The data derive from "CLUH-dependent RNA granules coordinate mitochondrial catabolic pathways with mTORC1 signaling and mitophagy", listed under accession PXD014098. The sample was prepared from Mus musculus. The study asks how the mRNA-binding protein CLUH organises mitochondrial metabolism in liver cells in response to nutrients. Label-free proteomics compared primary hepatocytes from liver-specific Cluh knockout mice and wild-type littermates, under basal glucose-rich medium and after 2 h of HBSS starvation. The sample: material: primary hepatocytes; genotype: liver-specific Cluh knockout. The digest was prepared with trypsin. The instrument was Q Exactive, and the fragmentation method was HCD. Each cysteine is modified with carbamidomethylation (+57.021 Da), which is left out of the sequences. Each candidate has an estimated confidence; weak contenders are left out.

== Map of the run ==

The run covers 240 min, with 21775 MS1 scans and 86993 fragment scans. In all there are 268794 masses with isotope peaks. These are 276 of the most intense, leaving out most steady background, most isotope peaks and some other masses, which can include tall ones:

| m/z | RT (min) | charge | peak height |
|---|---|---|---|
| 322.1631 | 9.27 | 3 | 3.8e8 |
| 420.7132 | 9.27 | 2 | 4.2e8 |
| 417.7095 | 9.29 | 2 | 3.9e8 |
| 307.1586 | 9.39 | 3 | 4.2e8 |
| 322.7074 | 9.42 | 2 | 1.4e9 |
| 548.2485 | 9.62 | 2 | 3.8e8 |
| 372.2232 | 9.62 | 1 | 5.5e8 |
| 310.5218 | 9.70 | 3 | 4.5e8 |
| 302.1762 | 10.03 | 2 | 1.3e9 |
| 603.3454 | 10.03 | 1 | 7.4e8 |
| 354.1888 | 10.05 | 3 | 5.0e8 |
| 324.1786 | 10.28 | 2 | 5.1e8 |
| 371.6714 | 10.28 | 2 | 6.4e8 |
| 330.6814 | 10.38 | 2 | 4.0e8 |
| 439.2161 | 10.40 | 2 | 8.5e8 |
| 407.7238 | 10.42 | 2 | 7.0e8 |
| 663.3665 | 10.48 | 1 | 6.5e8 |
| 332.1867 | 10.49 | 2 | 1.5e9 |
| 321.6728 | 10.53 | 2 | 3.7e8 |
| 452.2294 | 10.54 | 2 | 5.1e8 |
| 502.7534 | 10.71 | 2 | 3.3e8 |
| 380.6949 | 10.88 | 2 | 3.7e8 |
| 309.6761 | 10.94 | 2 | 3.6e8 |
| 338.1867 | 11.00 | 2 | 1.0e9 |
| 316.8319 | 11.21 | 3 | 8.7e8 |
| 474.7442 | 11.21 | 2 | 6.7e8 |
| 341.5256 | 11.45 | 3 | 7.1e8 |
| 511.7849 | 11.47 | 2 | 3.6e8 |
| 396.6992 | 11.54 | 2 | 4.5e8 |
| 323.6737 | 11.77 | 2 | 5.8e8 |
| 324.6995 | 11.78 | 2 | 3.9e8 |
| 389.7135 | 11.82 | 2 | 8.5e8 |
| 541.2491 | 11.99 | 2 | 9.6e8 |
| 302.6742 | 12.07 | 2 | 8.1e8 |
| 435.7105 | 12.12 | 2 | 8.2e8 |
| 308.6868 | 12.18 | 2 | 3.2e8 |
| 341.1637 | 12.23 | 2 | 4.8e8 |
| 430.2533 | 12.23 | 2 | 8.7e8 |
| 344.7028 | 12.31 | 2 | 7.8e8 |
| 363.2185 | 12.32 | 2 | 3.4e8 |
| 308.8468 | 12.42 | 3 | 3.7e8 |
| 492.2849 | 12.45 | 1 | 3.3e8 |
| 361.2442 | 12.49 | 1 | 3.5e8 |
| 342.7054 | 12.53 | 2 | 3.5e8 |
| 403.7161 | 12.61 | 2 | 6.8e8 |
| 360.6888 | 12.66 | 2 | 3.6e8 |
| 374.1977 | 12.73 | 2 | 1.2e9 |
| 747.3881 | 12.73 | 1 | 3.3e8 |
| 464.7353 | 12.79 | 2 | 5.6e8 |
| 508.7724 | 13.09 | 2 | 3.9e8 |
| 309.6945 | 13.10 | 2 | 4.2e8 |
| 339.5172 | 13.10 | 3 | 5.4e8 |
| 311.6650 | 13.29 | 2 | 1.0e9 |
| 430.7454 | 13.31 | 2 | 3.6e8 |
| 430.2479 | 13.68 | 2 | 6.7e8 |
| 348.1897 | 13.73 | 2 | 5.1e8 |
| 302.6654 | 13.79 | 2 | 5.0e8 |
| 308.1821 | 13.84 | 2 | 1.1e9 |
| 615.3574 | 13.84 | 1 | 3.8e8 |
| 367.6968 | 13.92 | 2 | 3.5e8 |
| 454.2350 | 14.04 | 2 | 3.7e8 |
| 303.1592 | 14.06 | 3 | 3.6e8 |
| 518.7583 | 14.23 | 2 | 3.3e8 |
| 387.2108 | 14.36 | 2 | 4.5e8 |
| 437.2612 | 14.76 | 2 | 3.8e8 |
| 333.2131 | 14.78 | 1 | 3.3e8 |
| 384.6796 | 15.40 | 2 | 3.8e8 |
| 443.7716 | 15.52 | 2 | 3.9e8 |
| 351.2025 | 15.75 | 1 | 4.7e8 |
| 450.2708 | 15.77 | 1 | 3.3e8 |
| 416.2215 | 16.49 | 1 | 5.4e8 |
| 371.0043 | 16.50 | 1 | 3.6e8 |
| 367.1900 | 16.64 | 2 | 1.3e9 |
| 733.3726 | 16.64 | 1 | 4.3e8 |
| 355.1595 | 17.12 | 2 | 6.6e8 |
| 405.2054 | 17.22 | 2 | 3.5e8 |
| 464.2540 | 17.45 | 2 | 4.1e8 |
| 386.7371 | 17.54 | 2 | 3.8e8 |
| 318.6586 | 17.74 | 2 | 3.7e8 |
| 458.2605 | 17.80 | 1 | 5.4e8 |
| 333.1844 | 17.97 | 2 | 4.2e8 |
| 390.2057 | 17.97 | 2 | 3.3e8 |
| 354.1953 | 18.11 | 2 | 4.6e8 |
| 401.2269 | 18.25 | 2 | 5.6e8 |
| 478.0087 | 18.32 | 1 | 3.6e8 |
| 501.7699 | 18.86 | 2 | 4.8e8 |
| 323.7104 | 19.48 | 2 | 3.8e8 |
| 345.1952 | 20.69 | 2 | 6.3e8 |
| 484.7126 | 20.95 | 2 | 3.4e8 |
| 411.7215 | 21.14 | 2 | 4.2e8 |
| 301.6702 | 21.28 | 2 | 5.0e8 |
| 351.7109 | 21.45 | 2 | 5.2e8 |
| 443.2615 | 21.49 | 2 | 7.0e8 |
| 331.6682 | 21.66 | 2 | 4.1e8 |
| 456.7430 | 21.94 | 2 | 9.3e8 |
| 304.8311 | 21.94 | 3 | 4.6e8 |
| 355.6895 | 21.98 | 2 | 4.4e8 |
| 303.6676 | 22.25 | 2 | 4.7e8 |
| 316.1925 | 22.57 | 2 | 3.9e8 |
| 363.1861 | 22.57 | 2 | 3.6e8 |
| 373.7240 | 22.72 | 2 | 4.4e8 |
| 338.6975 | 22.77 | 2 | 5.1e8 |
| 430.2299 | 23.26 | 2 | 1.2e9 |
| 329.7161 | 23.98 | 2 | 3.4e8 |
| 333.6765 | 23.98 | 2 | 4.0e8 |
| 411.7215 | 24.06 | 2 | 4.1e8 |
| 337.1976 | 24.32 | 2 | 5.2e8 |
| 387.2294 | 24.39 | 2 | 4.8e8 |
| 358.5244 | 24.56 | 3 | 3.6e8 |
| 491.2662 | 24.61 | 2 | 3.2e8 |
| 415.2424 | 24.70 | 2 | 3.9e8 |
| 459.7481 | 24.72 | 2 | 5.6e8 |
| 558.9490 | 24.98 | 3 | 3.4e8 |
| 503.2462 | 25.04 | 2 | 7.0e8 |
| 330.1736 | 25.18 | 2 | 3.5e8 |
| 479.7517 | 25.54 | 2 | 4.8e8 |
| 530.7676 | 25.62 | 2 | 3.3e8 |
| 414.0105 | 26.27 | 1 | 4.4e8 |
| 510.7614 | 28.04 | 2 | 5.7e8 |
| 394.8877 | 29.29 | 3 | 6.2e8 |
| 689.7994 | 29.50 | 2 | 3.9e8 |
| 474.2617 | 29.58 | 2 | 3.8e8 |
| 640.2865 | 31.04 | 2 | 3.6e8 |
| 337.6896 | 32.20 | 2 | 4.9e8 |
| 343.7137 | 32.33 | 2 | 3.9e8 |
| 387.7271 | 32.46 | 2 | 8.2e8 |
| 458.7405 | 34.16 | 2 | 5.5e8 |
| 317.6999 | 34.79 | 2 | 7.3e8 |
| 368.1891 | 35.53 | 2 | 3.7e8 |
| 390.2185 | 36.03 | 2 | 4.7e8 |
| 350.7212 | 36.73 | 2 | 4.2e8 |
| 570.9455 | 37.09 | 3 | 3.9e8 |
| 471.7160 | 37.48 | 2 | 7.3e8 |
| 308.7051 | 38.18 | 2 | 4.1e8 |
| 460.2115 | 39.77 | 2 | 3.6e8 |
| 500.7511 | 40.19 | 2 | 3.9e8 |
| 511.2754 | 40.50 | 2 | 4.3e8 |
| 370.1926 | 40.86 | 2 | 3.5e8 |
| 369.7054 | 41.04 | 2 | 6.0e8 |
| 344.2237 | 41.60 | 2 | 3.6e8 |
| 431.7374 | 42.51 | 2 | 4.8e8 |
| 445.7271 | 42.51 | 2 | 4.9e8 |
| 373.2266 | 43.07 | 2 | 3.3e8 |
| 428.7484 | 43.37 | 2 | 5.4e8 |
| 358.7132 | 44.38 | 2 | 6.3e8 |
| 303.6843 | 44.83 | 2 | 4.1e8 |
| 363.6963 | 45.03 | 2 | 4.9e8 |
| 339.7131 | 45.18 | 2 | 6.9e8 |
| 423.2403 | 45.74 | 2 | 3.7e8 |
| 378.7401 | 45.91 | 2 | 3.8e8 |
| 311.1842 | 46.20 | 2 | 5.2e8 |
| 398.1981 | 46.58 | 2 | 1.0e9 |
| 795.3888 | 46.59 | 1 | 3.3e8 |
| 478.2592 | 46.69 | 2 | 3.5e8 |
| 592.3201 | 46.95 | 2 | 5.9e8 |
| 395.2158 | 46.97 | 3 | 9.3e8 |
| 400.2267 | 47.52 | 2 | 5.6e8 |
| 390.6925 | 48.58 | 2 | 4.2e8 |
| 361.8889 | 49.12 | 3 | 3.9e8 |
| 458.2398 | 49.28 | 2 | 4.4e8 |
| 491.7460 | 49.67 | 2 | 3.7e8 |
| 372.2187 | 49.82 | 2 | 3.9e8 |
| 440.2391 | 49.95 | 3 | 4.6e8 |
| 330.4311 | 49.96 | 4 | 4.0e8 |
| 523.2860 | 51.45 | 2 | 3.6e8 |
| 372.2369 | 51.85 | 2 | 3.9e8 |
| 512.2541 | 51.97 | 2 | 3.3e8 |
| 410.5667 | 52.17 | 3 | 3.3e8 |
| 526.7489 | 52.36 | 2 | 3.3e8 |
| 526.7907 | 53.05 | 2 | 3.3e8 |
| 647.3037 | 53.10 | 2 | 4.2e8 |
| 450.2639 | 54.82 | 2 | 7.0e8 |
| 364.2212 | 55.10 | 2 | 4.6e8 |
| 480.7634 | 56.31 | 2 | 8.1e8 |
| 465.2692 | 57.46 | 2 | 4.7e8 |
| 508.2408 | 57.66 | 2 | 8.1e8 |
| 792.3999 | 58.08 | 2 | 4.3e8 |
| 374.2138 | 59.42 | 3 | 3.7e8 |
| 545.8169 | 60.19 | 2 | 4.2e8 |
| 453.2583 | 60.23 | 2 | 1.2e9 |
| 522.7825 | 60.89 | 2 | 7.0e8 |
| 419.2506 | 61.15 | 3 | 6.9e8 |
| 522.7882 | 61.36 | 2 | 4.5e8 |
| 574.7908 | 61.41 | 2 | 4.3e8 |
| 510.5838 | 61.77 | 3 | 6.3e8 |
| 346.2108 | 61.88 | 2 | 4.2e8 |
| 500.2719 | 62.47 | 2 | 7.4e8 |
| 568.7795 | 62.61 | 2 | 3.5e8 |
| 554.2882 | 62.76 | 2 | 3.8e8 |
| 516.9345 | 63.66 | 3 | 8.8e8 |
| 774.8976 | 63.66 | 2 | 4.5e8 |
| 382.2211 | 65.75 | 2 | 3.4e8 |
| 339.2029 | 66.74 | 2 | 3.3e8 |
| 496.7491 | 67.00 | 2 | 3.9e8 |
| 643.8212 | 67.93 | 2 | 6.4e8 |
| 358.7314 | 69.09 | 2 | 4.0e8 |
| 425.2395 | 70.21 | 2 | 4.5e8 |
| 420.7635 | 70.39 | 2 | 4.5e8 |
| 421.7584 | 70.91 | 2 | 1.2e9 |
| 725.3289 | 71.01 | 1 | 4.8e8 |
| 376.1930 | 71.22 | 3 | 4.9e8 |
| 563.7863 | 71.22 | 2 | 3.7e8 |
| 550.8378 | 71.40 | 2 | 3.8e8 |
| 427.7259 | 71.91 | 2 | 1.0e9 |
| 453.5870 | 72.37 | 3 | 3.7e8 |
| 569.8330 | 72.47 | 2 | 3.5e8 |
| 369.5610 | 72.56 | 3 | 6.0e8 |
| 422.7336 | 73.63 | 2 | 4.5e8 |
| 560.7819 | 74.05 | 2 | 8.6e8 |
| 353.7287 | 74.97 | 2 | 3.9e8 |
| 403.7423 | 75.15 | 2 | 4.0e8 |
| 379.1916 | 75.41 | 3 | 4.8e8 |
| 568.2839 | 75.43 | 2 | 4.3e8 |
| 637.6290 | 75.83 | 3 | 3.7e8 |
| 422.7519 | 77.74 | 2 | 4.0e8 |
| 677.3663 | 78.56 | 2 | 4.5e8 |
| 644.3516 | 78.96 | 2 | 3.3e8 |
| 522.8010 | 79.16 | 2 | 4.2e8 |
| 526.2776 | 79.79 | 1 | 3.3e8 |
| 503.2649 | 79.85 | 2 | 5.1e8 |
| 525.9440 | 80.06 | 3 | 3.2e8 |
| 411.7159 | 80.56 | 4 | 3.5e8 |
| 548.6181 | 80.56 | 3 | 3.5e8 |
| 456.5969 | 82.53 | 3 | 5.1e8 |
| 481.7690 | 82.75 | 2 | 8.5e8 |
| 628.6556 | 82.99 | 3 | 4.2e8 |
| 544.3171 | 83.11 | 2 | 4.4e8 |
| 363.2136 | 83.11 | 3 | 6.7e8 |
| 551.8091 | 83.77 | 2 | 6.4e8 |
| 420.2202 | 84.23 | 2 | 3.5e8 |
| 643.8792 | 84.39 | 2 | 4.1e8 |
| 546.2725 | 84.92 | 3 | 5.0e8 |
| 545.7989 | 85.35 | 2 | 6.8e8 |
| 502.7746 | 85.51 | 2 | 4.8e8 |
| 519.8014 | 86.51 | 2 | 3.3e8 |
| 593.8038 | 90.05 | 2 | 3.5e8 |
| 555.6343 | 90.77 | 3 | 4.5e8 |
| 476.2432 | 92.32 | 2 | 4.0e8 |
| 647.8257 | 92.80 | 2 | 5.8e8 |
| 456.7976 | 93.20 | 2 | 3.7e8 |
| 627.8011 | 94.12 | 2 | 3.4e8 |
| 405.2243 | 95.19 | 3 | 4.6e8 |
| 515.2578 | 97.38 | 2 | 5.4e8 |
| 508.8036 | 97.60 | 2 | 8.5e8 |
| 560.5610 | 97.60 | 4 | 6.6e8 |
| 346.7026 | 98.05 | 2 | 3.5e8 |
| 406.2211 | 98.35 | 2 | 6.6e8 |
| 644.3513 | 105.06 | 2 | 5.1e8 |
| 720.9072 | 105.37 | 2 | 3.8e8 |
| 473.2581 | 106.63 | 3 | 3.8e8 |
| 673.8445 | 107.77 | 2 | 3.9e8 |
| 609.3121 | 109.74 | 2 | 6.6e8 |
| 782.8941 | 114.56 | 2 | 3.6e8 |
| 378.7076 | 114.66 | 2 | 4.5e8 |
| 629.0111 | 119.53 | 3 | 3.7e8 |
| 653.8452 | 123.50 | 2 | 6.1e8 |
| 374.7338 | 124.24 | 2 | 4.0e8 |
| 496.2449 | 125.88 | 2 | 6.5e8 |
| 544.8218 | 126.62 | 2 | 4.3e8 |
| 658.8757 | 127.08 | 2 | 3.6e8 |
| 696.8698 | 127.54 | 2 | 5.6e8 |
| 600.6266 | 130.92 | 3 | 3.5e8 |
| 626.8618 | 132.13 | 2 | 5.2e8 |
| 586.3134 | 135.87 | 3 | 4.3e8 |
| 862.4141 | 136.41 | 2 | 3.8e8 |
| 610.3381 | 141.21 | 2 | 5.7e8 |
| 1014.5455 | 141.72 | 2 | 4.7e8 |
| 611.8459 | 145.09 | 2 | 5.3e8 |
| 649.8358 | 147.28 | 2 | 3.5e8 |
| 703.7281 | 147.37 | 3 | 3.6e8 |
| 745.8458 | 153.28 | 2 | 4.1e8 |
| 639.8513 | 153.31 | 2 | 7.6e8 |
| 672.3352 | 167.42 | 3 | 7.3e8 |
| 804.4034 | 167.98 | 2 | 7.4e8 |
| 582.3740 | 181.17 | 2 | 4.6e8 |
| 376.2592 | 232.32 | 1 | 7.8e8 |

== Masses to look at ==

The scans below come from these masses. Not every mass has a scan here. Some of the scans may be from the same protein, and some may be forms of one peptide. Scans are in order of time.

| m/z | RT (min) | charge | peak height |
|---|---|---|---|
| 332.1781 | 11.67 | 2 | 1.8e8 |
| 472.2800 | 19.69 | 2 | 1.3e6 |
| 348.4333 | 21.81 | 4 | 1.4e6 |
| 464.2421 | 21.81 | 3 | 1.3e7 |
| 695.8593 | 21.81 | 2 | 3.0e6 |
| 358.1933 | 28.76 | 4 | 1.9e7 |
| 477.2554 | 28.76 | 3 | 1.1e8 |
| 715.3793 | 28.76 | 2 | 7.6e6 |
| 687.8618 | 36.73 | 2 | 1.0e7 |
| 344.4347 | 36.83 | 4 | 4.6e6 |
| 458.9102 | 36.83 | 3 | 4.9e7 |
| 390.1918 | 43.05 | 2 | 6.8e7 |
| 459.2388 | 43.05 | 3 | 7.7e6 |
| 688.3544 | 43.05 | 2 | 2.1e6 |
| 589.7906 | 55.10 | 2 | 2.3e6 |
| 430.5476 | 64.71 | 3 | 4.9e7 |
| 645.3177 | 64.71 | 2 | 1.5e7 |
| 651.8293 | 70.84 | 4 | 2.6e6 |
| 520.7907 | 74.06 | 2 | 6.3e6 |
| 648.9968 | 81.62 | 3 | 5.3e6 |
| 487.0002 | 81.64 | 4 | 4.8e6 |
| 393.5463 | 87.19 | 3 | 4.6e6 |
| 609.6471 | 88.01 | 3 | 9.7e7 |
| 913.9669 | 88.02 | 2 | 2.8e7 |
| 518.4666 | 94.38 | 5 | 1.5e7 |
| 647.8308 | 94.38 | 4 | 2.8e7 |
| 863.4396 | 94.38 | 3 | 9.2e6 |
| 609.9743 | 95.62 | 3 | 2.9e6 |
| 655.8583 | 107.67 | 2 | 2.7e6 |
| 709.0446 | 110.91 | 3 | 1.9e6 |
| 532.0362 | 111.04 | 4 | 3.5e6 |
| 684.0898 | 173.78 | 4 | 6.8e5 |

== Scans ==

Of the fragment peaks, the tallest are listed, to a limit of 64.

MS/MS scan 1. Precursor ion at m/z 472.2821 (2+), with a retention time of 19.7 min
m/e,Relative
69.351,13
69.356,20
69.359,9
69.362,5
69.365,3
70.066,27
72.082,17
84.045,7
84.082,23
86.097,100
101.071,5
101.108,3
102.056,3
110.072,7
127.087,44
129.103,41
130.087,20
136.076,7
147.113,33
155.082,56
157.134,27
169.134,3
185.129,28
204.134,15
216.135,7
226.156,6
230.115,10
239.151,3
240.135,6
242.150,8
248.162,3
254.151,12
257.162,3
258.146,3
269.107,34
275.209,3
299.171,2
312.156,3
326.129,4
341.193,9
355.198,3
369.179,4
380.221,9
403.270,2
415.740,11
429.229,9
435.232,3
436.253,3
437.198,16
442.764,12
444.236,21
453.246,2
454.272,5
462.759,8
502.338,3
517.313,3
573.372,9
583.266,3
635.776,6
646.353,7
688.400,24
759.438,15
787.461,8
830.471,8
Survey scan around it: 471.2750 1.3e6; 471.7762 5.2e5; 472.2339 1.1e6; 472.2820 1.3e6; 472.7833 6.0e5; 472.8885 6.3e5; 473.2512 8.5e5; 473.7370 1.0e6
Marked peaks:
147.11  y1
275.21  y2
403.27  y3
517.31  y4
646.35  y5
759.44  y6
380.22  y6 2+
830.47  y7
415.74  y7 2+
185.13  b2
129.10  y1-H2O
130.09  y1-NH3
157.13  a2
84.05  imm E-H2O
84.08  imm K-NH3
86.10  imm L/I
101.07  imm Q
101.11  imm K
102.06  imm E
Candidate: IALENQKK
Certainty: 99%
Other contenders: -
Source protein: Syntaxin-4 (Stx4, P70452)

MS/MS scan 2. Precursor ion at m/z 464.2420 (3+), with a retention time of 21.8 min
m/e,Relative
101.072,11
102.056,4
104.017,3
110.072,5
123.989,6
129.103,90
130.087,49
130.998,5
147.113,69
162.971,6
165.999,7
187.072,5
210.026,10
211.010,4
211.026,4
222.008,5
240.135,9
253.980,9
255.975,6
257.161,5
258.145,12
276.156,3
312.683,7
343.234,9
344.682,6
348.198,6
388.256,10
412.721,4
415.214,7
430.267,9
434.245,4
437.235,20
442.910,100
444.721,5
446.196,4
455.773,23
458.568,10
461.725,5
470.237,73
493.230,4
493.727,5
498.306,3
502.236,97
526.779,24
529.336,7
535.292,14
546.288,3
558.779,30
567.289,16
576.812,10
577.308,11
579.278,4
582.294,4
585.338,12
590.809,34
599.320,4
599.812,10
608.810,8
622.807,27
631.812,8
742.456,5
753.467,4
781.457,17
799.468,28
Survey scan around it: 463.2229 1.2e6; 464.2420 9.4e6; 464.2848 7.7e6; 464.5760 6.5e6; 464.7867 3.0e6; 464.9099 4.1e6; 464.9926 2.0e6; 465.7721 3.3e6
Marked peaks:
147.11  y1
388.26  y3
344.68  b5 2+
444.72  b7 2+
502.24  b8 2+
558.78  b9 2+
622.81  b10 2+
129.10  y1-H2O
130.09  y1-NH3
257.16  y2-H2O
258.15  y2-NH3
608.81  y10-H2O 2+
493.23  b8-H2O 2+
493.73  b8-NH3 2+
442.91  precursor-CH4SO 3+
458.57  precursor-NH3 3+
101.07  imm Q
102.06  imm E
Candidate: RLM[Oxidation]RDAEDLQK
Certainty: 98%
Other contenders: -
Source protein: Apolipoprotein E (Apoe, P08226)
Another precursor seems to contribute: KGNVVSPVK (2+), giving y3 343.23, y4 430.27, b5 498.31, y5 529.34, b6 585.34, b8 781.46, y8 799.47

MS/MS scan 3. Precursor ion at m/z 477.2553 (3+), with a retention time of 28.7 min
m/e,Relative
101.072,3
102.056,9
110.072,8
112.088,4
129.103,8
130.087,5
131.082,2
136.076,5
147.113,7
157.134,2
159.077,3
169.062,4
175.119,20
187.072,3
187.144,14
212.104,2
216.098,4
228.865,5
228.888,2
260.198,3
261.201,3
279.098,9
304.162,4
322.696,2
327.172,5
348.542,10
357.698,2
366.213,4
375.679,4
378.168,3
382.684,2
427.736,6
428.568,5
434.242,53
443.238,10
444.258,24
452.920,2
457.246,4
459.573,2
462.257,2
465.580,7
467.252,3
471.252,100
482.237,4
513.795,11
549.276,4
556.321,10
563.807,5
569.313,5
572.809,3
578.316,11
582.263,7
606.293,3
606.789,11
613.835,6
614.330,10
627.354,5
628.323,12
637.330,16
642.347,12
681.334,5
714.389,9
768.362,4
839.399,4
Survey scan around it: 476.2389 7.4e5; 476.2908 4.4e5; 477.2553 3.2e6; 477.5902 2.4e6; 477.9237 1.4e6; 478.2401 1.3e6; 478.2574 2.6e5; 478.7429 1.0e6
Marked peaks:
175.12  y1
304.16  y2
322.70  y5 2+
366.21  y6 2+
444.26  y8 2+
434.24  y12 3+
187.07  b2
563.81  b11 2+
628.32  b12 2+
443.24  y3-NH3
556.32  y4-NH3
627.35  y5-NH3
714.39  y6-NH3
357.70  y6-NH3 2+
513.80  y9-NH3 2+
578.32  y10-NH3 2+
613.84  y11-NH3 2+
642.35  y12-NH3 2+
169.06  b2-H2O
582.26  b6-H2O
681.33  b7-H2O
768.36  b8-H2O
839.40  b9-H2O
102.06  a1
159.08  a2
471.25  precursor-H2O 3+
112.09  imm R-NH3
Candidate: EGAERGVSAIRER
Certainty: 99%
Other contenders: -
Source protein: Apolipoprotein E (Apoe, P08226)

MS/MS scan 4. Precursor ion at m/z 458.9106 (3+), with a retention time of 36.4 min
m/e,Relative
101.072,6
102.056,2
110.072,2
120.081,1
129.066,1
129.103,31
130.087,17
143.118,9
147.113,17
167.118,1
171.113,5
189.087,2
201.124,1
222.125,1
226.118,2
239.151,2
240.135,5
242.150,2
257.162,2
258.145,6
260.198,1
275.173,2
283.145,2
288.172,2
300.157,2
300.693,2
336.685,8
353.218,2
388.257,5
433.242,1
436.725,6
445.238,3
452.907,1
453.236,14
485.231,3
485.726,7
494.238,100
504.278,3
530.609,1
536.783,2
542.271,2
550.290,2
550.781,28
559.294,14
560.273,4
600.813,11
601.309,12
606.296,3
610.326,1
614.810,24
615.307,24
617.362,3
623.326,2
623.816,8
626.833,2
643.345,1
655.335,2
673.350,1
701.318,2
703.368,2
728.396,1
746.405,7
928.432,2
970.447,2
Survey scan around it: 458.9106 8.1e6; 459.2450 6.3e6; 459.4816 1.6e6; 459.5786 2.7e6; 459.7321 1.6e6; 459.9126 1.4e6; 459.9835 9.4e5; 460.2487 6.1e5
Relative to scan 2, this peptide measures about 15.99 Da lighter. Recurring here: scan 2's y1 and y3. Moved by the same mass, divided by the ion's charge: that scan's b5 2+ to 336.69, b7 2+ to 436.73, b8 2+ to 494.24, b9 2+ to 550.78, b10 2+ to 614.81.
Marked peaks:
147.11  y1
275.17  y2
388.26  y3
703.37  y6
336.69  b5 2+
436.73  b7 2+
494.24  b8 2+
550.78  b9 2+
614.81  b10 2+
129.10  y1-H2O
130.09  y1-NH3
257.16  y2-H2O
258.15  y2-NH3
600.81  y10-H2O 2+
655.34  b5-NH3
970.45  b8-NH3
485.23  b8-H2O 2+
485.73  b8-NH3 2+
542.27  b9-NH3 2+
606.30  b10-NH3 2+
452.91  precursor-H2O 3+
453.24  precursor-NH3 3+
242.15  internal LQ
101.07  imm Q
102.06  imm E
601.31  y10-H2O 2+ isotope
615.31  b10 2+ isotope
Candidate: RLMRDAEDLQK
Certainty: 99%
Other contenders: -
Source protein: Apolipoprotein E (Apoe, P08226)

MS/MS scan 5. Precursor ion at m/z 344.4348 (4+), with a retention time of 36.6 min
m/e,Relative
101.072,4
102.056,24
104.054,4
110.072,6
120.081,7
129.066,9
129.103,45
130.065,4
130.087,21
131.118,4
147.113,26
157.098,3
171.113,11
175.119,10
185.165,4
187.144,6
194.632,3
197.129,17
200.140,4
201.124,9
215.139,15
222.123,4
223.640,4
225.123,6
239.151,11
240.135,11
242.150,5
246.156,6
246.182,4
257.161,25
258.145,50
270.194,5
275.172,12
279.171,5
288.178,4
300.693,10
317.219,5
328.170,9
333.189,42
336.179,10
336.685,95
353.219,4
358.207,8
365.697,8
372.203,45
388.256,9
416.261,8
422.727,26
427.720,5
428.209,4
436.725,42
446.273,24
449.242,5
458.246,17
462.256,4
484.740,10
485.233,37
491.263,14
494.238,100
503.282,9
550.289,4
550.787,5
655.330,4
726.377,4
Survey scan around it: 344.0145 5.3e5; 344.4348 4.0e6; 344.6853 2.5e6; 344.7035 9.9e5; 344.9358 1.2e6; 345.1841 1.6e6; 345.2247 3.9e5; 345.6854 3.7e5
The same neutral mass as scan 4, at another charge and at about the same time. Shared peaks include that scan's b5 2+, b7 2+, b8 2+, y1, y2 and y3.
Marked peaks:
147.11  y1
275.17  y2
388.26  y3
194.63  y3 2+
503.28  y4
270.19  b2
279.17  b4 2+
336.69  b5 2+
372.20  b6 2+
436.73  b7 2+
494.24  b8 2+
129.10  y1-H2O
130.09  y1-NH3
257.16  y2-H2O
258.15  y2-NH3
655.33  b5-NH3
328.17  b5-NH3 2+
726.38  b6-NH3
427.72  b7-H2O 2+
428.21  b7-NH3 2+
485.23  b8-H2O 2+
242.15  internal LQ
101.07  imm Q
102.06  imm E
104.05  imm M
Candidate: RLMRDAEDLQK
Certainty: 99%
Other contenders: -
Source protein: Apolipoprotein E (Apoe, P08226)

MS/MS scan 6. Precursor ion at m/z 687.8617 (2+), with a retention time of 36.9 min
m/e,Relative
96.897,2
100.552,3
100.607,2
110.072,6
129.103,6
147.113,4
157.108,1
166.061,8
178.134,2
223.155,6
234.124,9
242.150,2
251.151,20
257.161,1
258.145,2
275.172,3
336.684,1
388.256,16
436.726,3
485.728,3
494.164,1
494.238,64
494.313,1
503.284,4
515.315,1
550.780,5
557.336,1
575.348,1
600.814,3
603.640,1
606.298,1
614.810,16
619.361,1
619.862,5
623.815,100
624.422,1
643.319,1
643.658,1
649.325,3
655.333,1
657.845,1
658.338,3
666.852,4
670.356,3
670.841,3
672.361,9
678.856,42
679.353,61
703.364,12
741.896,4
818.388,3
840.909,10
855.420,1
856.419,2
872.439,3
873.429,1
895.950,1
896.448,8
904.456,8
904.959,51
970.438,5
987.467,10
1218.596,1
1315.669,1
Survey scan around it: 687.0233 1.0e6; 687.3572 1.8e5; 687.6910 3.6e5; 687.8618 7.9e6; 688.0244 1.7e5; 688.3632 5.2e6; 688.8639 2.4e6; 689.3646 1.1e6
The same neutral mass as scan 4, at another charge and at about the same time. Recurring here: that scan's b7 2+, b8 2+, b9 2+, b10 2+, y1, y2, y3 and y6.
Marked peaks:
147.11  y1
275.17  y2
388.26  y3
503.28  y4
703.36  y6
818.39  y7
557.34  b4
672.36  b5
336.68  b5 2+
872.44  b7
436.73  b7 2+
987.47  b8
494.24  b8 2+
550.78  b9 2+
614.81  b10 2+
129.10  y1-H2O
257.16  y2-H2O
258.15  y2-NH3
600.81  y10-H2O 2+
655.33  b5-NH3
855.42  b7-NH3
970.44  b8-NH3
485.73  b8-NH3 2+
606.30  b10-NH3 2+
678.86  precursor-H2O 2+
679.35  precursor-NH3 2+
242.15  internal LQ
Candidate: RLMRDAEDLQK
Certainty: 99%
Other contenders: -
Source protein: Apolipoprotein E (Apoe, P08226)

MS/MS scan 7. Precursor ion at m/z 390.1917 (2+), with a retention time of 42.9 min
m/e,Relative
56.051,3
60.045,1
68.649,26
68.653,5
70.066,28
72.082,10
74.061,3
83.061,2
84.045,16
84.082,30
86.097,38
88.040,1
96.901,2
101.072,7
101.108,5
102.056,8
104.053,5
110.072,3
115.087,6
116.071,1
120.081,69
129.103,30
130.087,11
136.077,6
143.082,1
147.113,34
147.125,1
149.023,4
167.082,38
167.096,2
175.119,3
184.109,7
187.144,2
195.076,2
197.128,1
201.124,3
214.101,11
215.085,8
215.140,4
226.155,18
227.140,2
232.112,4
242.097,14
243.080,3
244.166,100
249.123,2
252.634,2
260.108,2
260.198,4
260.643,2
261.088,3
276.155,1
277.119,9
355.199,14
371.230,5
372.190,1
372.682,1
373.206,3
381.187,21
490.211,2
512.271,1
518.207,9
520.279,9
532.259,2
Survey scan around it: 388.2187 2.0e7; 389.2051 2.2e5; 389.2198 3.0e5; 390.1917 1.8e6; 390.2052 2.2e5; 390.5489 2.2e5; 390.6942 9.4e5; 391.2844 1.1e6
Marked peaks: no assignments
Candidate: no peptide assigned

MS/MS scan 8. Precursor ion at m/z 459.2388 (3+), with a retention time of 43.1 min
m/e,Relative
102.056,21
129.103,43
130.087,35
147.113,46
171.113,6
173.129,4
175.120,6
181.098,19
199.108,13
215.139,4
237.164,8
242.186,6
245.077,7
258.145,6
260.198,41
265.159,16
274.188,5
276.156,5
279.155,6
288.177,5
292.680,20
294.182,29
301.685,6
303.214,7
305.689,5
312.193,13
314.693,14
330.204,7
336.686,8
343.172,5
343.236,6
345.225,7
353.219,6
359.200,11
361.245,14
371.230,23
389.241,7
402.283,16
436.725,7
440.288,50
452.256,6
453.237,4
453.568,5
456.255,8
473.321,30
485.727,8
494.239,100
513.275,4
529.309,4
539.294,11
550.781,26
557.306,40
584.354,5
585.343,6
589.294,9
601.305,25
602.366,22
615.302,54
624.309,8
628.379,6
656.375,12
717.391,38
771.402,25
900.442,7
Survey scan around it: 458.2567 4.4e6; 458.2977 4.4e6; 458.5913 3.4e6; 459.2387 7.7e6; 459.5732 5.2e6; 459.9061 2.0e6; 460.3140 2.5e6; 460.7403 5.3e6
Relative to scan 5, this peptide measures about 0.98 Da heavier. The peaks in common include scan 5's b5 2+, b7 2+, b8 2+ and y1. Moved by the same mass: that scan's y2 to 276.16, y3 to 389.24.
Marked peaks:
147.11  y1
276.16  y2
389.24  y3
336.69  b5 2+
436.73  b7 2+
494.24  b8 2+
550.78  b9 2+
615.30  b10 2+
129.10  y1-H2O
130.09  y1-NH3
258.15  y2-H2O
371.23  y3-H2O
601.31  y10-H2O 2+
485.73  b8-NH3 2+
453.24  precursor-H2O 3+
453.57  precursor-NH3 3+
343.17  internal RDA
102.06  imm E
Candidate: RLMRDAEDLQ[Deamidated]K
Certainty: 99%
Other contenders: -
Source protein: Apolipoprotein E (Apoe, P08226)

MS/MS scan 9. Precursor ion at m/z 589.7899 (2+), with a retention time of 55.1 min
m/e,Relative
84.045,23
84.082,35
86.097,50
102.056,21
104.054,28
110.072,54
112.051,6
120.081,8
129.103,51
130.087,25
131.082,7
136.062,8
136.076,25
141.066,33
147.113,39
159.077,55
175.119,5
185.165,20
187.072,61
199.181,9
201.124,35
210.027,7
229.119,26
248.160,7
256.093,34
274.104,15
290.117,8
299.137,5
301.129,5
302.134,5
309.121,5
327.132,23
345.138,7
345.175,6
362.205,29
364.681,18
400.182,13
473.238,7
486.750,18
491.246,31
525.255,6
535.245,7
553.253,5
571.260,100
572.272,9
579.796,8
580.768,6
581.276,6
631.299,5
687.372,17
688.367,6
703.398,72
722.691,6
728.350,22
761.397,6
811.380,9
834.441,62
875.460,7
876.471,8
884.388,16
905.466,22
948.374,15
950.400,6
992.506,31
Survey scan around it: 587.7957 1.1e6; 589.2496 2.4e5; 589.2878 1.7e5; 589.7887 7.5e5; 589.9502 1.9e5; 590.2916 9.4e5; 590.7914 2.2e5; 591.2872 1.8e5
Marked peaks:
147.11  y1
248.16  y2
362.21  y3
491.25  y4
703.40  y6
834.44  y7
905.47  y8
992.51  y9
187.07  b2
274.10  b3
345.14  b4
129.10  y1-H2O
130.09  y1-NH3
345.18  y3-NH3
473.24  y4-H2O
256.09  b3-H2O
327.13  b4-H2O
571.26  b6-H2O
159.08  a2
581.28  precursor-NH3 2+
201.12  internal VE-CO
229.12  internal VE
290.12  internal SAM
84.05  imm E-H2O
84.08  imm K-NH3
86.10  imm L/I
102.06  imm E
104.05  imm M
Candidate: GESAMLVENTK
Certainty: 99%
Other contenders: -
Source protein: Reticulon-4 (Rtn4, Q99P72)

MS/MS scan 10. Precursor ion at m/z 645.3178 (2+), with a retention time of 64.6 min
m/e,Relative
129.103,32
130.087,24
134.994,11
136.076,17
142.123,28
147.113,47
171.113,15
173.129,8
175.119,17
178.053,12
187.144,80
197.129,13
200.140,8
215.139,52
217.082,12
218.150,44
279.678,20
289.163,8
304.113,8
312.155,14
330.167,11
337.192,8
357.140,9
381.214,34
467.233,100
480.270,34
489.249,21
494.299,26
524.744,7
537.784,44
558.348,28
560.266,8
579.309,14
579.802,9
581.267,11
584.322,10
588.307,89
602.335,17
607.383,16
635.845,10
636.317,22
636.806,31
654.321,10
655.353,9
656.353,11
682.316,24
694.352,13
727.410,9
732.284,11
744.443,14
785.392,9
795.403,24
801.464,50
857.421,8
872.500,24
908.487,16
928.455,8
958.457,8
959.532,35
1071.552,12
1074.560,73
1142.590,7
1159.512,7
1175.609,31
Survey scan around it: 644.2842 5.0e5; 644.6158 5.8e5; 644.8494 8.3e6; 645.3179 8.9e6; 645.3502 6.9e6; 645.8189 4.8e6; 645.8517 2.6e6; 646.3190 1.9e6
Marked peaks:
175.12  y1
289.16  y2
558.35  y4
337.19  y5 2+
467.23  y7 2+
524.74  y8 2+
560.27  y9 2+
171.11  b2
732.28  b7
656.35  y5-NH3
785.39  y6-NH3
1159.51  y10-NH3
636.32  precursor-H2O 2+
636.81  precursor-NH3 2+
Candidate: LGADMEDLRNR
Certainty: 99%
Other contenders: -
Source protein: Apolipoprotein E (Apoe, P08226)

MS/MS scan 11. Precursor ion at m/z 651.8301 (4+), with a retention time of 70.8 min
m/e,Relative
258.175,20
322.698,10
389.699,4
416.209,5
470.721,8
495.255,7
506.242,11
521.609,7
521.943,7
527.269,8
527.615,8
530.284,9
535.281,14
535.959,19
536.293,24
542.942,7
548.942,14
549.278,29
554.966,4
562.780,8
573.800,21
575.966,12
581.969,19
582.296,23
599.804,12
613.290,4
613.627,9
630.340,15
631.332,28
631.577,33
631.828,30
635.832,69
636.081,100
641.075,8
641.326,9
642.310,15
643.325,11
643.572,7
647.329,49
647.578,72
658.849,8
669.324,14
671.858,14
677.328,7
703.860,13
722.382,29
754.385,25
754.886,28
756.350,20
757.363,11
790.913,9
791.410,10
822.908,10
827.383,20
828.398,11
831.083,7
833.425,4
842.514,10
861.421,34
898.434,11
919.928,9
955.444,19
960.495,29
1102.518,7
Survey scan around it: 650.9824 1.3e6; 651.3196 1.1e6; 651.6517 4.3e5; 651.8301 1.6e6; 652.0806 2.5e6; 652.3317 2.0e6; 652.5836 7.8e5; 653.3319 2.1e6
Marked peaks:
258.18  y4 2+
322.70  y5 2+
573.80  y10 2+
630.34  y11 2+
703.86  y12 2+
754.39  y13 2+
822.91  y14 2+
548.94  y14 3+
581.97  y15 3+
831.08  y21 3+
861.42  b7
960.50  b8
549.28  b9 2+
599.80  b10 2+
671.86  y12-CH4SO 2+
722.38  y13-CH4SO 2+
790.91  y14-CH4SO 2+
833.43  a7
635.83  precursor-CH4SO 4+
647.33  precursor-H2O 4+
647.58  precursor-NH3 4+
636.08  precursor-CH4SO 4+ isotope
754.89  y13 2+ isotope
791.41  y14-CH4SO 2+ isotope
Candidate: LGQYRNEVHTM[Oxidation]LGQSTEEIRAR
Certainty: 90%
Other contenders: -
Source protein: Apolipoprotein E (Apoe, P08226)

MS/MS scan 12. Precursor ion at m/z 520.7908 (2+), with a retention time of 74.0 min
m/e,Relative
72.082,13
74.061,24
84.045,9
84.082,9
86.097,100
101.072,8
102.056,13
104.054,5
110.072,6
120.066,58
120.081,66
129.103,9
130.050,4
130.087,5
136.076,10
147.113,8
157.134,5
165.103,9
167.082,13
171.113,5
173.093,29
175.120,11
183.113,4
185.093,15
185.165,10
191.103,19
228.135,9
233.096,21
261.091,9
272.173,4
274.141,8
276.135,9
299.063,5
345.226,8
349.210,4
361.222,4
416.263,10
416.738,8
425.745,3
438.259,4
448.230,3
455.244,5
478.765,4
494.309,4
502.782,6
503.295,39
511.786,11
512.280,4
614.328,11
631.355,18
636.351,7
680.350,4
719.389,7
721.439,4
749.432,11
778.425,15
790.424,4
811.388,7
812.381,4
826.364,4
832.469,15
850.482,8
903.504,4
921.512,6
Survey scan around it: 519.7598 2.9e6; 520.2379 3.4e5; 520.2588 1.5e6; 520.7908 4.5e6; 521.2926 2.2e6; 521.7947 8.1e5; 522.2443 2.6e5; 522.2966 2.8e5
Marked peaks: no assignments
Candidate: no peptide assigned

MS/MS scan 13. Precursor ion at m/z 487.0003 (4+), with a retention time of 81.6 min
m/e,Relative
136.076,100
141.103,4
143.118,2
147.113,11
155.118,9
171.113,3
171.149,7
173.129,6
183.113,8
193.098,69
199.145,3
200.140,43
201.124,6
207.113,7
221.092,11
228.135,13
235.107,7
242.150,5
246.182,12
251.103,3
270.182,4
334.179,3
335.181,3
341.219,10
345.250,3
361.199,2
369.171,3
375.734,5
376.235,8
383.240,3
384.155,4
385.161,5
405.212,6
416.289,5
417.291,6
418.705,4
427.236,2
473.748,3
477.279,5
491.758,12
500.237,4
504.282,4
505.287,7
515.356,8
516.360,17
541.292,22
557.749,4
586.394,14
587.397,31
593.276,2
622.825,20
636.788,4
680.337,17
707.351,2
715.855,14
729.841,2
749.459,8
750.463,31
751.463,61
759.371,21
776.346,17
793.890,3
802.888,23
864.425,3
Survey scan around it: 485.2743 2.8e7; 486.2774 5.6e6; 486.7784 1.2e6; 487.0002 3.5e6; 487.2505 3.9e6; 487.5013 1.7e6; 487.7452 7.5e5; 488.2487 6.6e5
Marked peaks:
147.11  y1
246.18  y2
383.24  y3
427.24  y7 2+
491.76  y8 2+
541.29  y9 2+
361.20  y9 3+
622.83  y10 2+
680.34  y11 2+
715.86  y12 2+
759.37  y13 2+
802.89  y14 2+
228.14  b2
341.22  b3
793.89  y14-H2O 2+
200.14  a2
173.13  internal LS-CO
183.11  internal LS-H2O
201.12  internal LS
136.08  imm Y
Candidate: NILSSADYVERGQEHVK
Certainty: 99%
Other contenders: -
Source protein: Syntaxin-4 (Stx4, P70452)

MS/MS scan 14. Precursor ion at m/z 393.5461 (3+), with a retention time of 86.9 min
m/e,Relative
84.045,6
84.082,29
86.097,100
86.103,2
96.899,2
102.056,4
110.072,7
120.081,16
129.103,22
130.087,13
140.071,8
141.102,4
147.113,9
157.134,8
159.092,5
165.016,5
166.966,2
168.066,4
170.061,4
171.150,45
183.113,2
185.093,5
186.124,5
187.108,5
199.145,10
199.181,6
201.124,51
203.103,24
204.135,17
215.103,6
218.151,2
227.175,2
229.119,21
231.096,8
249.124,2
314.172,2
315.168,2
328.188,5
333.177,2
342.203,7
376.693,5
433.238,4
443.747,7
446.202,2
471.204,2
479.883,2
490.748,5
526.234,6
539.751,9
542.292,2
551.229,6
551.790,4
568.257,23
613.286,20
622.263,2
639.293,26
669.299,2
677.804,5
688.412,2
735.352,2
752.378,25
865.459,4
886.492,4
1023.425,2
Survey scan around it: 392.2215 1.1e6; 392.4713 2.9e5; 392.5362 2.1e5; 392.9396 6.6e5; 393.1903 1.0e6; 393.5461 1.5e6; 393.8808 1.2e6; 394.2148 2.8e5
Marked peaks:
639.29  y4
752.38  y5
376.69  y5 2+
865.46  y6
433.24  y6 2+
490.75  y7 2+
199.15  b2
314.17  b3
622.26  y4-NH3
735.35  y5-NH3
171.15  a2
328.19  internal VDL
342.20  internal DLL
86.10  imm L/I
159.09  imm W
Candidate: VVDLLYWRD
Certainty: 90%
Other contenders: -
Source protein: Reticulon-4 (Rtn4, Q99P72)

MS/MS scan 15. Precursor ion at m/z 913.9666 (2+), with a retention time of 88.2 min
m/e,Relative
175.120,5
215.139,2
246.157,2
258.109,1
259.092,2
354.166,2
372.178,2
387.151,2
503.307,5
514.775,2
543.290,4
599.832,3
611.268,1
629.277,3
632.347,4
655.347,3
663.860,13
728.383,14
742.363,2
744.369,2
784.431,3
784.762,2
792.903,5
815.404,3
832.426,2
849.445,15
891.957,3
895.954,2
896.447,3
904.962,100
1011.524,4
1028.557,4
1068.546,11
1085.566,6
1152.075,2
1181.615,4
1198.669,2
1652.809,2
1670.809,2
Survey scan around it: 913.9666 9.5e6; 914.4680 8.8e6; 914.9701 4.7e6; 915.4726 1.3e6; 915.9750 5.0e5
Marked peaks:
175.12  y1
246.16  y2
503.31  y4
632.35  y5
832.43  y7
1028.56  y9
514.78  y9 2+
1085.57  y10
543.29  y10 2+
1198.67  y11
599.83  y11 2+
663.86  y12 2+
728.38  y13 2+
792.90  y14 2+
849.45  y15 2+
372.18  b3
629.28  b5
742.36  b6
896.45  b8
1652.81  b15
744.37  y6-NH3
815.40  y7-NH3
1011.52  y9-NH3
1068.55  y10-NH3
655.35  y12-NH3 2+
354.17  b3-H2O
611.27  b5-H2O
215.14  a2
904.96  precursor-H2O 2+
258.11  internal EQ
259.09  internal EE
387.15  internal EEQ
Candidate: ELEEQLGPVAEETRAR
Certainty: 99%
Other contenders: -
Source protein: Apolipoprotein E (Apoe, P08226)

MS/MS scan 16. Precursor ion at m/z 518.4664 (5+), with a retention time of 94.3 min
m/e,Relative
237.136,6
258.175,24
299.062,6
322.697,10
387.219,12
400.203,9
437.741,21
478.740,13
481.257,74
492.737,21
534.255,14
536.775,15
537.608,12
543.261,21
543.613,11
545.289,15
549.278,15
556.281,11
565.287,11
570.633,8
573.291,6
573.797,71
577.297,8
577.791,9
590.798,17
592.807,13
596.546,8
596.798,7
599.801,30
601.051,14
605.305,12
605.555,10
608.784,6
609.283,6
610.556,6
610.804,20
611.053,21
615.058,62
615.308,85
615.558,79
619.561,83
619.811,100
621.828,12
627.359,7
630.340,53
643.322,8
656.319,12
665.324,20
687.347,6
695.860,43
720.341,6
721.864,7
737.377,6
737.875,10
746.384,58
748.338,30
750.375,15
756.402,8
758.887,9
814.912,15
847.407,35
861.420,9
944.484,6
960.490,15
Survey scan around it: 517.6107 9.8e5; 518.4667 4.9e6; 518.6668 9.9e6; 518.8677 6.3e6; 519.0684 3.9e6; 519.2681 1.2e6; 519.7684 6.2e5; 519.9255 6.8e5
Compared with scan 11, the neutral mass is about 16.00 Da lighter. Recurring here: scan 11's b7, b8, b9 2+, b10 2+, y4 2+, y5 2+, y10 2+ and y11 2+. Moved by the same mass, divided by the ion's charge: scan 11's y12 2+ to 695.86, y13 2+ to 746.38, y14 2+ to 814.91, y14 3+ to 543.61.
Marked peaks:
258.18  y4 2+
322.70  y5 2+
387.22  y6 2+
437.74  y7 2+
481.26  y8 2+
545.29  y9 2+
573.80  y10 2+
630.34  y11 2+
695.86  y12 2+
746.38  y13 2+
814.91  y14 2+
543.61  y14 3+
861.42  b7
960.49  b8
549.28  b9 2+
599.80  b10 2+
400.20  b10 3+
665.32  b11 2+
721.86  b12 2+
750.38  b13 2+
627.36  y5-NH3
756.40  y6-NH3
944.48  y8-NH3
536.78  y9-NH3 2+
565.29  y10-NH3 2+
621.83  y11-NH3 2+
687.35  y12-NH3 2+
737.38  y13-H2O 2+
737.88  y13-NH3 2+
590.80  b10-H2O 2+
656.32  b11-H2O 2+
237.14  internal VH
Candidate: LGQYRNEVHTMLGQSTEEIRAR
Certainty: 99%
Other contenders: -
Source protein: Apolipoprotein E (Apoe, P08226)

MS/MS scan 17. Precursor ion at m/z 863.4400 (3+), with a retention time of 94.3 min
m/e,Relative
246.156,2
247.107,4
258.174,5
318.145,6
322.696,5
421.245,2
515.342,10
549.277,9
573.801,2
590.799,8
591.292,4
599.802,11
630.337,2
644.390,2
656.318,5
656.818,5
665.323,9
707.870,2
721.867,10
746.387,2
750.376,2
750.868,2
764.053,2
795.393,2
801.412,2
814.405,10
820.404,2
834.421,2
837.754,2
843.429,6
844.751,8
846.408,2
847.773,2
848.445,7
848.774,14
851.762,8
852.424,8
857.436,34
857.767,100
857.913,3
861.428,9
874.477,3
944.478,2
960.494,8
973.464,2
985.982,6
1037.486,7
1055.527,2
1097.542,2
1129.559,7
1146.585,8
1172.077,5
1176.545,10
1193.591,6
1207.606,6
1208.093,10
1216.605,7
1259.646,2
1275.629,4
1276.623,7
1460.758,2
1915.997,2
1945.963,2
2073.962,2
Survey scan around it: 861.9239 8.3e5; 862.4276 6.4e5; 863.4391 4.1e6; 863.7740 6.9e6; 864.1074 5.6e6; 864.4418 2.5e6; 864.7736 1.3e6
Same neutral mass as scan 16, at another charge and at about the same time. Recurring here: that scan's b11 2+, b12 2+, b13 2+, y4 2+, y5 2+, y10 2+, y11 2+ and y13 2+.
Marked peaks:
246.16  y2
515.34  y4
258.17  y4 2+
644.39  y5
322.70  y5 2+
874.48  y7
1146.59  y10
573.80  y10 2+
630.34  y11 2+
746.39  y13 2+
985.98  y17 2+
764.05  y19 3+
861.43  b7
960.49  b8
1097.54  b9
549.28  b9 2+
599.80  b10 2+
665.32  b11 2+
721.87  b12 2+
750.38  b13 2+
814.41  b14 2+
857.91  b15 2+
2073.96  b18
1037.49  b18 2+
1172.08  b20 2+
1207.61  b21 2+
944.48  y8-NH3
1129.56  y10-NH3
1055.53  y18-NH3 2+
590.80  b10-H2O 2+
591.29  b10-NH3 2+
656.32  b11-H2O 2+
656.82  b11-NH3 2+
857.44  precursor-H2O 3+
857.77  precursor-NH3 3+
Candidate: LGQYRNEVHTMLGQSTEEIRAR
Certainty: 99%
Other contenders: -
Source protein: Apolipoprotein E (Apoe, P08226)

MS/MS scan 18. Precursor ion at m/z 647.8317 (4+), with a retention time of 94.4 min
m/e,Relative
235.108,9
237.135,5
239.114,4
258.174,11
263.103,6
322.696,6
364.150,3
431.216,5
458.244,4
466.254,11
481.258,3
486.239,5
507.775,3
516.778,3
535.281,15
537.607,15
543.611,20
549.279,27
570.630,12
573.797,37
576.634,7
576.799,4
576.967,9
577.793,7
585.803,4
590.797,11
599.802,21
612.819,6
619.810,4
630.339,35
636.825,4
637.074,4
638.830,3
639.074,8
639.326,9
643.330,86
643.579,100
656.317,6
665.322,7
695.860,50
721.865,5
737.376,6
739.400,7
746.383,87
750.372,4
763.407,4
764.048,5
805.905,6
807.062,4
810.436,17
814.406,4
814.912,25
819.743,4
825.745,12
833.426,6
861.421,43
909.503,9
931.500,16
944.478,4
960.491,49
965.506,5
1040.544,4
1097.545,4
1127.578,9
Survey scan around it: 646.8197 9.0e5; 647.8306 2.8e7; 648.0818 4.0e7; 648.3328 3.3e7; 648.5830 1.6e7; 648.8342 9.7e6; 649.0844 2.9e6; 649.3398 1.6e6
Same neutral mass as scan 17, in a different charge state and at about the same time. Recurring here: that scan's b13 2+, b14 2+, y4 2+, y5 2+, y10 2+, y11 2+, y13 2+ and y19 3+.
Marked peaks:
258.17  y4 2+
322.70  y5 2+
481.26  y8 2+
573.80  y10 2+
630.34  y11 2+
695.86  y12 2+
746.38  y13 2+
814.91  y14 2+
543.61  y14 3+
576.63  y15 3+
764.05  y19 3+
825.75  y21 3+
861.42  b7
431.22  b7 2+
960.49  b8
1097.55  b9
549.28  b9 2+
599.80  b10 2+
665.32  b11 2+
721.87  b12 2+
750.37  b13 2+
814.41  b14 2+
944.48  y8-NH3
737.38  y13-H2O 2+
590.80  b10-H2O 2+
656.32  b11-H2O 2+
833.43  a7
643.33  precursor-H2O 4+
643.58  precursor-NH3 4+
237.14  internal VH
239.11  internal HT
576.97  y15 3+ isotope
Candidate: LGQYRNEVHTMLGQSTEEIRAR
Certainty: 99%
Other contenders: -
Source protein: Apolipoprotein E (Apoe, P08226)

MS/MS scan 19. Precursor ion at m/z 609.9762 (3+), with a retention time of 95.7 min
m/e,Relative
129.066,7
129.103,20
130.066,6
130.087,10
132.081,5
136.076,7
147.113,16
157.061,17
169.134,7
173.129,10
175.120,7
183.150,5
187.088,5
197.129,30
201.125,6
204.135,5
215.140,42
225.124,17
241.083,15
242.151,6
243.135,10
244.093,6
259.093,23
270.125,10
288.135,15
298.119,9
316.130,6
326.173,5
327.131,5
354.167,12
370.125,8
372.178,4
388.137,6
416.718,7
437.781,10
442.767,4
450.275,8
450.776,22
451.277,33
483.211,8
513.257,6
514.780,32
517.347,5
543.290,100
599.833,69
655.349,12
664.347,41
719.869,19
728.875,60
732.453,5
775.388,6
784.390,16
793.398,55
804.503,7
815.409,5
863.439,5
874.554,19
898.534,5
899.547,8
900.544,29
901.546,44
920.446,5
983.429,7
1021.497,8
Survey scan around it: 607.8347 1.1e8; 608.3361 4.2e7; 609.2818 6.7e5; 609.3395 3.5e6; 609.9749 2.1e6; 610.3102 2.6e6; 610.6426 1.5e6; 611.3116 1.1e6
Against scan 15, this peptide measures about 0.99 Da heavier. The peaks in common include that scan's b3, y1, y9 2+, y10 2+ and y11 2+. Moved by the same mass, divided by the ion's charge: that scan's y13 2+ to 728.88, y14 2+ to 793.40.
Marked peaks:
175.12  y1
416.72  y7 2+
514.78  y9 2+
543.29  y10 2+
599.83  y11 2+
728.88  y13 2+
793.40  y14 2+
243.14  b2
372.18  b3
815.41  y7-NH3
655.35  y12-H2O 2+
719.87  y13-H2O 2+
784.39  y14-H2O 2+
225.12  b2-H2O
354.17  b3-H2O
483.21  b4-H2O
215.14  a2
169.13  internal PV-CO
197.13  internal PV
241.08  internal EE-H2O
259.09  internal EE
370.13  internal EEQ[Deamidated]-H2O
388.14  internal EEQ[Deamidated]
Candidate: ELEEQ[Deamidated]LGPVAEETRAR
Certainty: 99%
Other contenders: -
Source protein: Apolipoprotein E (Apoe, P08226)

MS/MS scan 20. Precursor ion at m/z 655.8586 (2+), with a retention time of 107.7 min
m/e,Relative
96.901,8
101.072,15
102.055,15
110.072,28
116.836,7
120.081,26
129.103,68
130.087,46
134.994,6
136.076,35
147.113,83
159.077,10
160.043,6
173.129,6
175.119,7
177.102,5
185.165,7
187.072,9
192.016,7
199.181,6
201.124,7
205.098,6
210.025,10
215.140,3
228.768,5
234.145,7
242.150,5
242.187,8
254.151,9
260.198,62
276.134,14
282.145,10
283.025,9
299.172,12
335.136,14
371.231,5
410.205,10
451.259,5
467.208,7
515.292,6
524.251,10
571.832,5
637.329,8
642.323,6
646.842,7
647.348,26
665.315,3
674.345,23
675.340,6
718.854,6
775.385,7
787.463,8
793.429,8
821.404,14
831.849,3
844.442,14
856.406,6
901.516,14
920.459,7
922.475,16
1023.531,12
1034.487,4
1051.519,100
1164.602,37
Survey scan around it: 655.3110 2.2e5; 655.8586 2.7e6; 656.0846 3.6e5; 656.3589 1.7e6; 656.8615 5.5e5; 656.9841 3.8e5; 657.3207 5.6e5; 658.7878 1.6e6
Marked peaks:
147.11  y1
260.20  y2
787.46  y6
901.52  y7
451.26  y7 2+
515.29  y8 2+
571.83  y9 2+
282.15  b3
410.21  b4
524.25  b5
637.33  b6
793.43  b7
922.48  b8
1051.52  b9
1164.60  b10
129.10  y1-H2O
130.09  y1-NH3
242.19  y2-H2O
371.23  y3-H2O
1034.49  b9-NH3
254.15  a3
1023.53  a9
647.35  precursor-NH3 2+
242.15  internal LQ
299.17  internal GLQ
101.07  imm Q
102.06  imm E
Candidate: [Gln->pyro-Glu]-QGLQNLREEIK
Certainty: 99%
Other contenders: -
Source protein: Syntaxin-4 (Stx4, P70452)

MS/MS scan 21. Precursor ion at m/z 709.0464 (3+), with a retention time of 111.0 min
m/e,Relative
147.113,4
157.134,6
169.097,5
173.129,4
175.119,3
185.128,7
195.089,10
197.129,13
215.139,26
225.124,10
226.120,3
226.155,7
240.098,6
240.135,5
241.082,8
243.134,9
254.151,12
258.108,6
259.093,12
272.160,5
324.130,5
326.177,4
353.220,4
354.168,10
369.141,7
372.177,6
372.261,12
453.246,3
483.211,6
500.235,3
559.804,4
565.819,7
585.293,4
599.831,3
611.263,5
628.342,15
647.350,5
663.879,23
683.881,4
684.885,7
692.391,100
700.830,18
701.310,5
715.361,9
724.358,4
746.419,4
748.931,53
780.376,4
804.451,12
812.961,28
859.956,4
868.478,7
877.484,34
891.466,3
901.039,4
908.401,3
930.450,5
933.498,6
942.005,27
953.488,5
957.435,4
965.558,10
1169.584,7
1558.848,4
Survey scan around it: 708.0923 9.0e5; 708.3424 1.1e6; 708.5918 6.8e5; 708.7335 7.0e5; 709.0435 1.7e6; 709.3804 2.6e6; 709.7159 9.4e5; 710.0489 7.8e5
Against scan 15, the neutral mass is about 298.20 Da heavier. The peaks in common include that scan's b3. Moved by the same mass, divided by the ion's charge: scan 15's y9 2+ to 663.88 (y12 2+ here), y10 2+ to 692.39 (y13 2+ here), y11 2+ to 748.93 (y14 2+ here), y12 2+ to 812.96 (y15 2+ here), y13 2+ to 877.48 (y16 2+ here).
Marked peaks:
147.11  y1
565.82  y10 2+
663.88  y12 2+
692.39  y13 2+
748.93  y14 2+
812.96  y15 2+
877.48  y16 2+
942.01  y17 2+
628.34  y17 3+
243.13  b2
372.18  b3
683.88  y13-NH3 2+
804.45  y15-NH3 2+
868.48  y16-H2O 2+
933.50  y17-NH3 2+
225.12  b2-H2O
354.17  b3-H2O
483.21  b4-H2O
611.26  b5-H2O
724.36  b6-H2O
215.14  a2
197.13  internal PV
240.10  internal EQ-H2O
241.08  internal EE-H2O
254.15  internal GPV
258.11  internal EQ
259.09  internal EE
500.24  internal LEEQ
Candidate: ELEEQLGPVAEETRARLGK
Certainty: 90%
Other contenders: -
Source protein: Apolipoprotein E (Apoe, P08226)

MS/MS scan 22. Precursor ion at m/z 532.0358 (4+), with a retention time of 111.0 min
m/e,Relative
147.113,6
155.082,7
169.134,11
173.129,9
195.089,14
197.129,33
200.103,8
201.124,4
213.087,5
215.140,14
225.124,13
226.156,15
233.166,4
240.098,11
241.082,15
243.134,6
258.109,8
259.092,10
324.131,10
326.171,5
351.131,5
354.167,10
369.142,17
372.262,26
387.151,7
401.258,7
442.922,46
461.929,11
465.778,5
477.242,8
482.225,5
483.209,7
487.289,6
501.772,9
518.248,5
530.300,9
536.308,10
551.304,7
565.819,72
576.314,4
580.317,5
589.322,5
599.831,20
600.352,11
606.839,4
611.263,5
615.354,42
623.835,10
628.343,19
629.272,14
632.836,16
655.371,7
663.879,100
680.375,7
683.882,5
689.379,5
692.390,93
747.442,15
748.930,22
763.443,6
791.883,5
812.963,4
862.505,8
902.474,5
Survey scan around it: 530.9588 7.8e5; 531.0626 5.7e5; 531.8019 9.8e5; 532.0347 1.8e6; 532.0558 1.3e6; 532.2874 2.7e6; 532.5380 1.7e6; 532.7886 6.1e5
The same neutral mass as scan 21, in a different charge state and at about the same time. Recurring here: scan 21's b2, y1, y10 2+, y12 2+, y13 2+, y14 2+, y15 2+ and y17 3+.
Marked peaks:
147.11  y1
401.26  y7 2+
465.78  y8 2+
530.30  y9 2+
565.82  y10 2+
615.35  y11 2+
663.88  y12 2+
442.92  y12 3+
692.39  y13 2+
461.93  y13 3+
748.93  y14 2+
812.96  y15 2+
628.34  y17 3+
243.13  b2
606.84  y11-NH3 2+
655.37  y12-NH3 2+
683.88  y13-NH3 2+
225.12  b2-H2O
354.17  b3-H2O
483.21  b4-H2O
611.26  b5-H2O
215.14  a2
155.08  internal GP
169.13  internal PV-CO
197.13  internal PV
240.10  internal EQ-H2O
241.08  internal EE-H2O
258.11  internal EQ
259.09  internal EE
369.14  internal EEQ-H2O
387.15  internal EEQ
Candidate: ELEEQLGPVAEETRARLGK
Certainty: 99%
Other contenders: -
Source protein: Apolipoprotein E (Apoe, P08226)
Another precursor seems to contribute: GHEVTVLRPSTSIFLDPKK (4+), giving b2 195.09, b3 324.13, y3 372.26, y4 487.29, y6 747.44

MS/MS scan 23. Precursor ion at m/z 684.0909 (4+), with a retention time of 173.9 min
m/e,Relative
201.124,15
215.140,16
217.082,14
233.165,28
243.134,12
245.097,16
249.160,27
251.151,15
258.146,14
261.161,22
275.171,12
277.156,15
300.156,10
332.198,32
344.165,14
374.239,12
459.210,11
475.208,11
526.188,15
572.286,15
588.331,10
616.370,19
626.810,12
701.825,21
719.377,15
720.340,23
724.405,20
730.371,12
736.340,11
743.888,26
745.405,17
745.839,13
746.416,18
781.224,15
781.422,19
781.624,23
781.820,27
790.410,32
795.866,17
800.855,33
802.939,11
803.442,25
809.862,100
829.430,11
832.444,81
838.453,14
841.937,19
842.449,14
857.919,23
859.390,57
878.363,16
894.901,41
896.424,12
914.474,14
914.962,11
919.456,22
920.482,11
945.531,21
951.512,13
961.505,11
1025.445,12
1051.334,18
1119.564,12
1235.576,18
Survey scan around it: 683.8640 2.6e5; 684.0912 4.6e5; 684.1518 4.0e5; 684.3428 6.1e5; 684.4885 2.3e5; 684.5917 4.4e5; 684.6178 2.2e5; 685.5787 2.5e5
Marked peaks:
275.17  y2
374.24  y3
616.37  y5
745.41  y6
832.44  y7
945.53  y8
526.19  b5
701.83  b12 2+
809.86  b14 2+
859.39  b15 2+
894.90  b16 2+
258.15  y2-NH3
736.34  b13-H2O 2+
800.86  b14-H2O 2+
300.16  internal EVA
459.21  internal LESE
Candidate: SDEGHPFRAYLESEVAISEELVQK
Certainty: 90%
Other contenders: -
Source protein: Reticulon-4 (Rtn4, Q99P72)

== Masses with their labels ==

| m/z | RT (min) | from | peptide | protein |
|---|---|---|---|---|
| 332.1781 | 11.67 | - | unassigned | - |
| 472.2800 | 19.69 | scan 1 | IALENQKK | Stx4 |
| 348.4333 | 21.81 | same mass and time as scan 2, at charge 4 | RLM[Oxidation]RDAEDLQK | Apoe |
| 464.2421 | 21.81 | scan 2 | RLM[Oxidation]RDAEDLQK | Apoe |
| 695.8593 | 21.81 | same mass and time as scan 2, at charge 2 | RLM[Oxidation]RDAEDLQK | Apoe |
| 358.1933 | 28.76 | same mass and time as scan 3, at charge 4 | EGAERGVSAIRER | Apoe |
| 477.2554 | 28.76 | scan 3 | EGAERGVSAIRER | Apoe |
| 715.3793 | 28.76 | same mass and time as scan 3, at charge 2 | EGAERGVSAIRER | Apoe |
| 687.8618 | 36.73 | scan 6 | RLMRDAEDLQK | Apoe |
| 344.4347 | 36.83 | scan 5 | RLMRDAEDLQK | Apoe |
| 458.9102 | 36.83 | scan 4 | RLMRDAEDLQK | Apoe |
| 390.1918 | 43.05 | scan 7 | unassigned | - |
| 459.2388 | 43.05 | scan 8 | RLMRDAEDLQ[Deamidated]K | Apoe |
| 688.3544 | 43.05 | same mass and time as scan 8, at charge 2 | RLMRDAEDLQ[Deamidated]K | Apoe |
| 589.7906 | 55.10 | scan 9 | GESAMLVENTK | Rtn4 |
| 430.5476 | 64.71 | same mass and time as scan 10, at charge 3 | LGADMEDLRNR | Apoe |
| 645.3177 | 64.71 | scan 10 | LGADMEDLRNR | Apoe |
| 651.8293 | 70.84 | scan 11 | LGQYRNEVHTM[Oxidation]LGQSTEEIRAR | Apoe |
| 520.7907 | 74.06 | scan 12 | unassigned | - |
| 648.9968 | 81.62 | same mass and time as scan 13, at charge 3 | NILSSADYVERGQEHVK | Stx4 |
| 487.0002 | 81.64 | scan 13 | NILSSADYVERGQEHVK | Stx4 |
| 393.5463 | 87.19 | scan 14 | VVDLLYWRD | Rtn4 |
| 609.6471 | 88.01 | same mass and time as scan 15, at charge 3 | ELEEQLGPVAEETRAR | Apoe |
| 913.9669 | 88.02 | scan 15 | ELEEQLGPVAEETRAR | Apoe |
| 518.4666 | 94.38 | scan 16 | LGQYRNEVHTMLGQSTEEIRAR | Apoe |
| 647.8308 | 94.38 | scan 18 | LGQYRNEVHTMLGQSTEEIRAR | Apoe |
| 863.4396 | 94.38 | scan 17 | LGQYRNEVHTMLGQSTEEIRAR | Apoe |
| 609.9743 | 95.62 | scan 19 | ELEEQ[Deamidated]LGPVAEETRAR | Apoe |
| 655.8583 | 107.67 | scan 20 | [Gln->pyro-Glu]-QGLQNLREEIK | Stx4 |
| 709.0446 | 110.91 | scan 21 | ELEEQLGPVAEETRARLGK | Apoe |
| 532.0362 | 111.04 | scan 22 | ELEEQLGPVAEETRARLGK | Apoe |
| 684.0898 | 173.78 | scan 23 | SDEGHPFRAYLESEVAISEELVQK | Rtn4 |

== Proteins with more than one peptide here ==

- Scans 1, 13 and 20: 3 peptides of Syntaxin-4 (Stx4, P70452). These scans cover residues 81-91 and 244-268 of its 298 residues.
- Scans 2, 3, 4, 5, 6, 8, 10, 11, 15, 16, 17, 18, 19, 21 and 22: 6 peptides of Apolipoprotein E (Apoe, P08226). These scans cover residues 87-105, 114-146, 157-167 and 178-190 of its 311 residues.
- Scans 9, 14 and 23: 3 peptides of Reticulon-4 (Rtn4, Q99P72). These scans cover residues 294-304, 975-983 and 1037-1060 of its 1162 residues.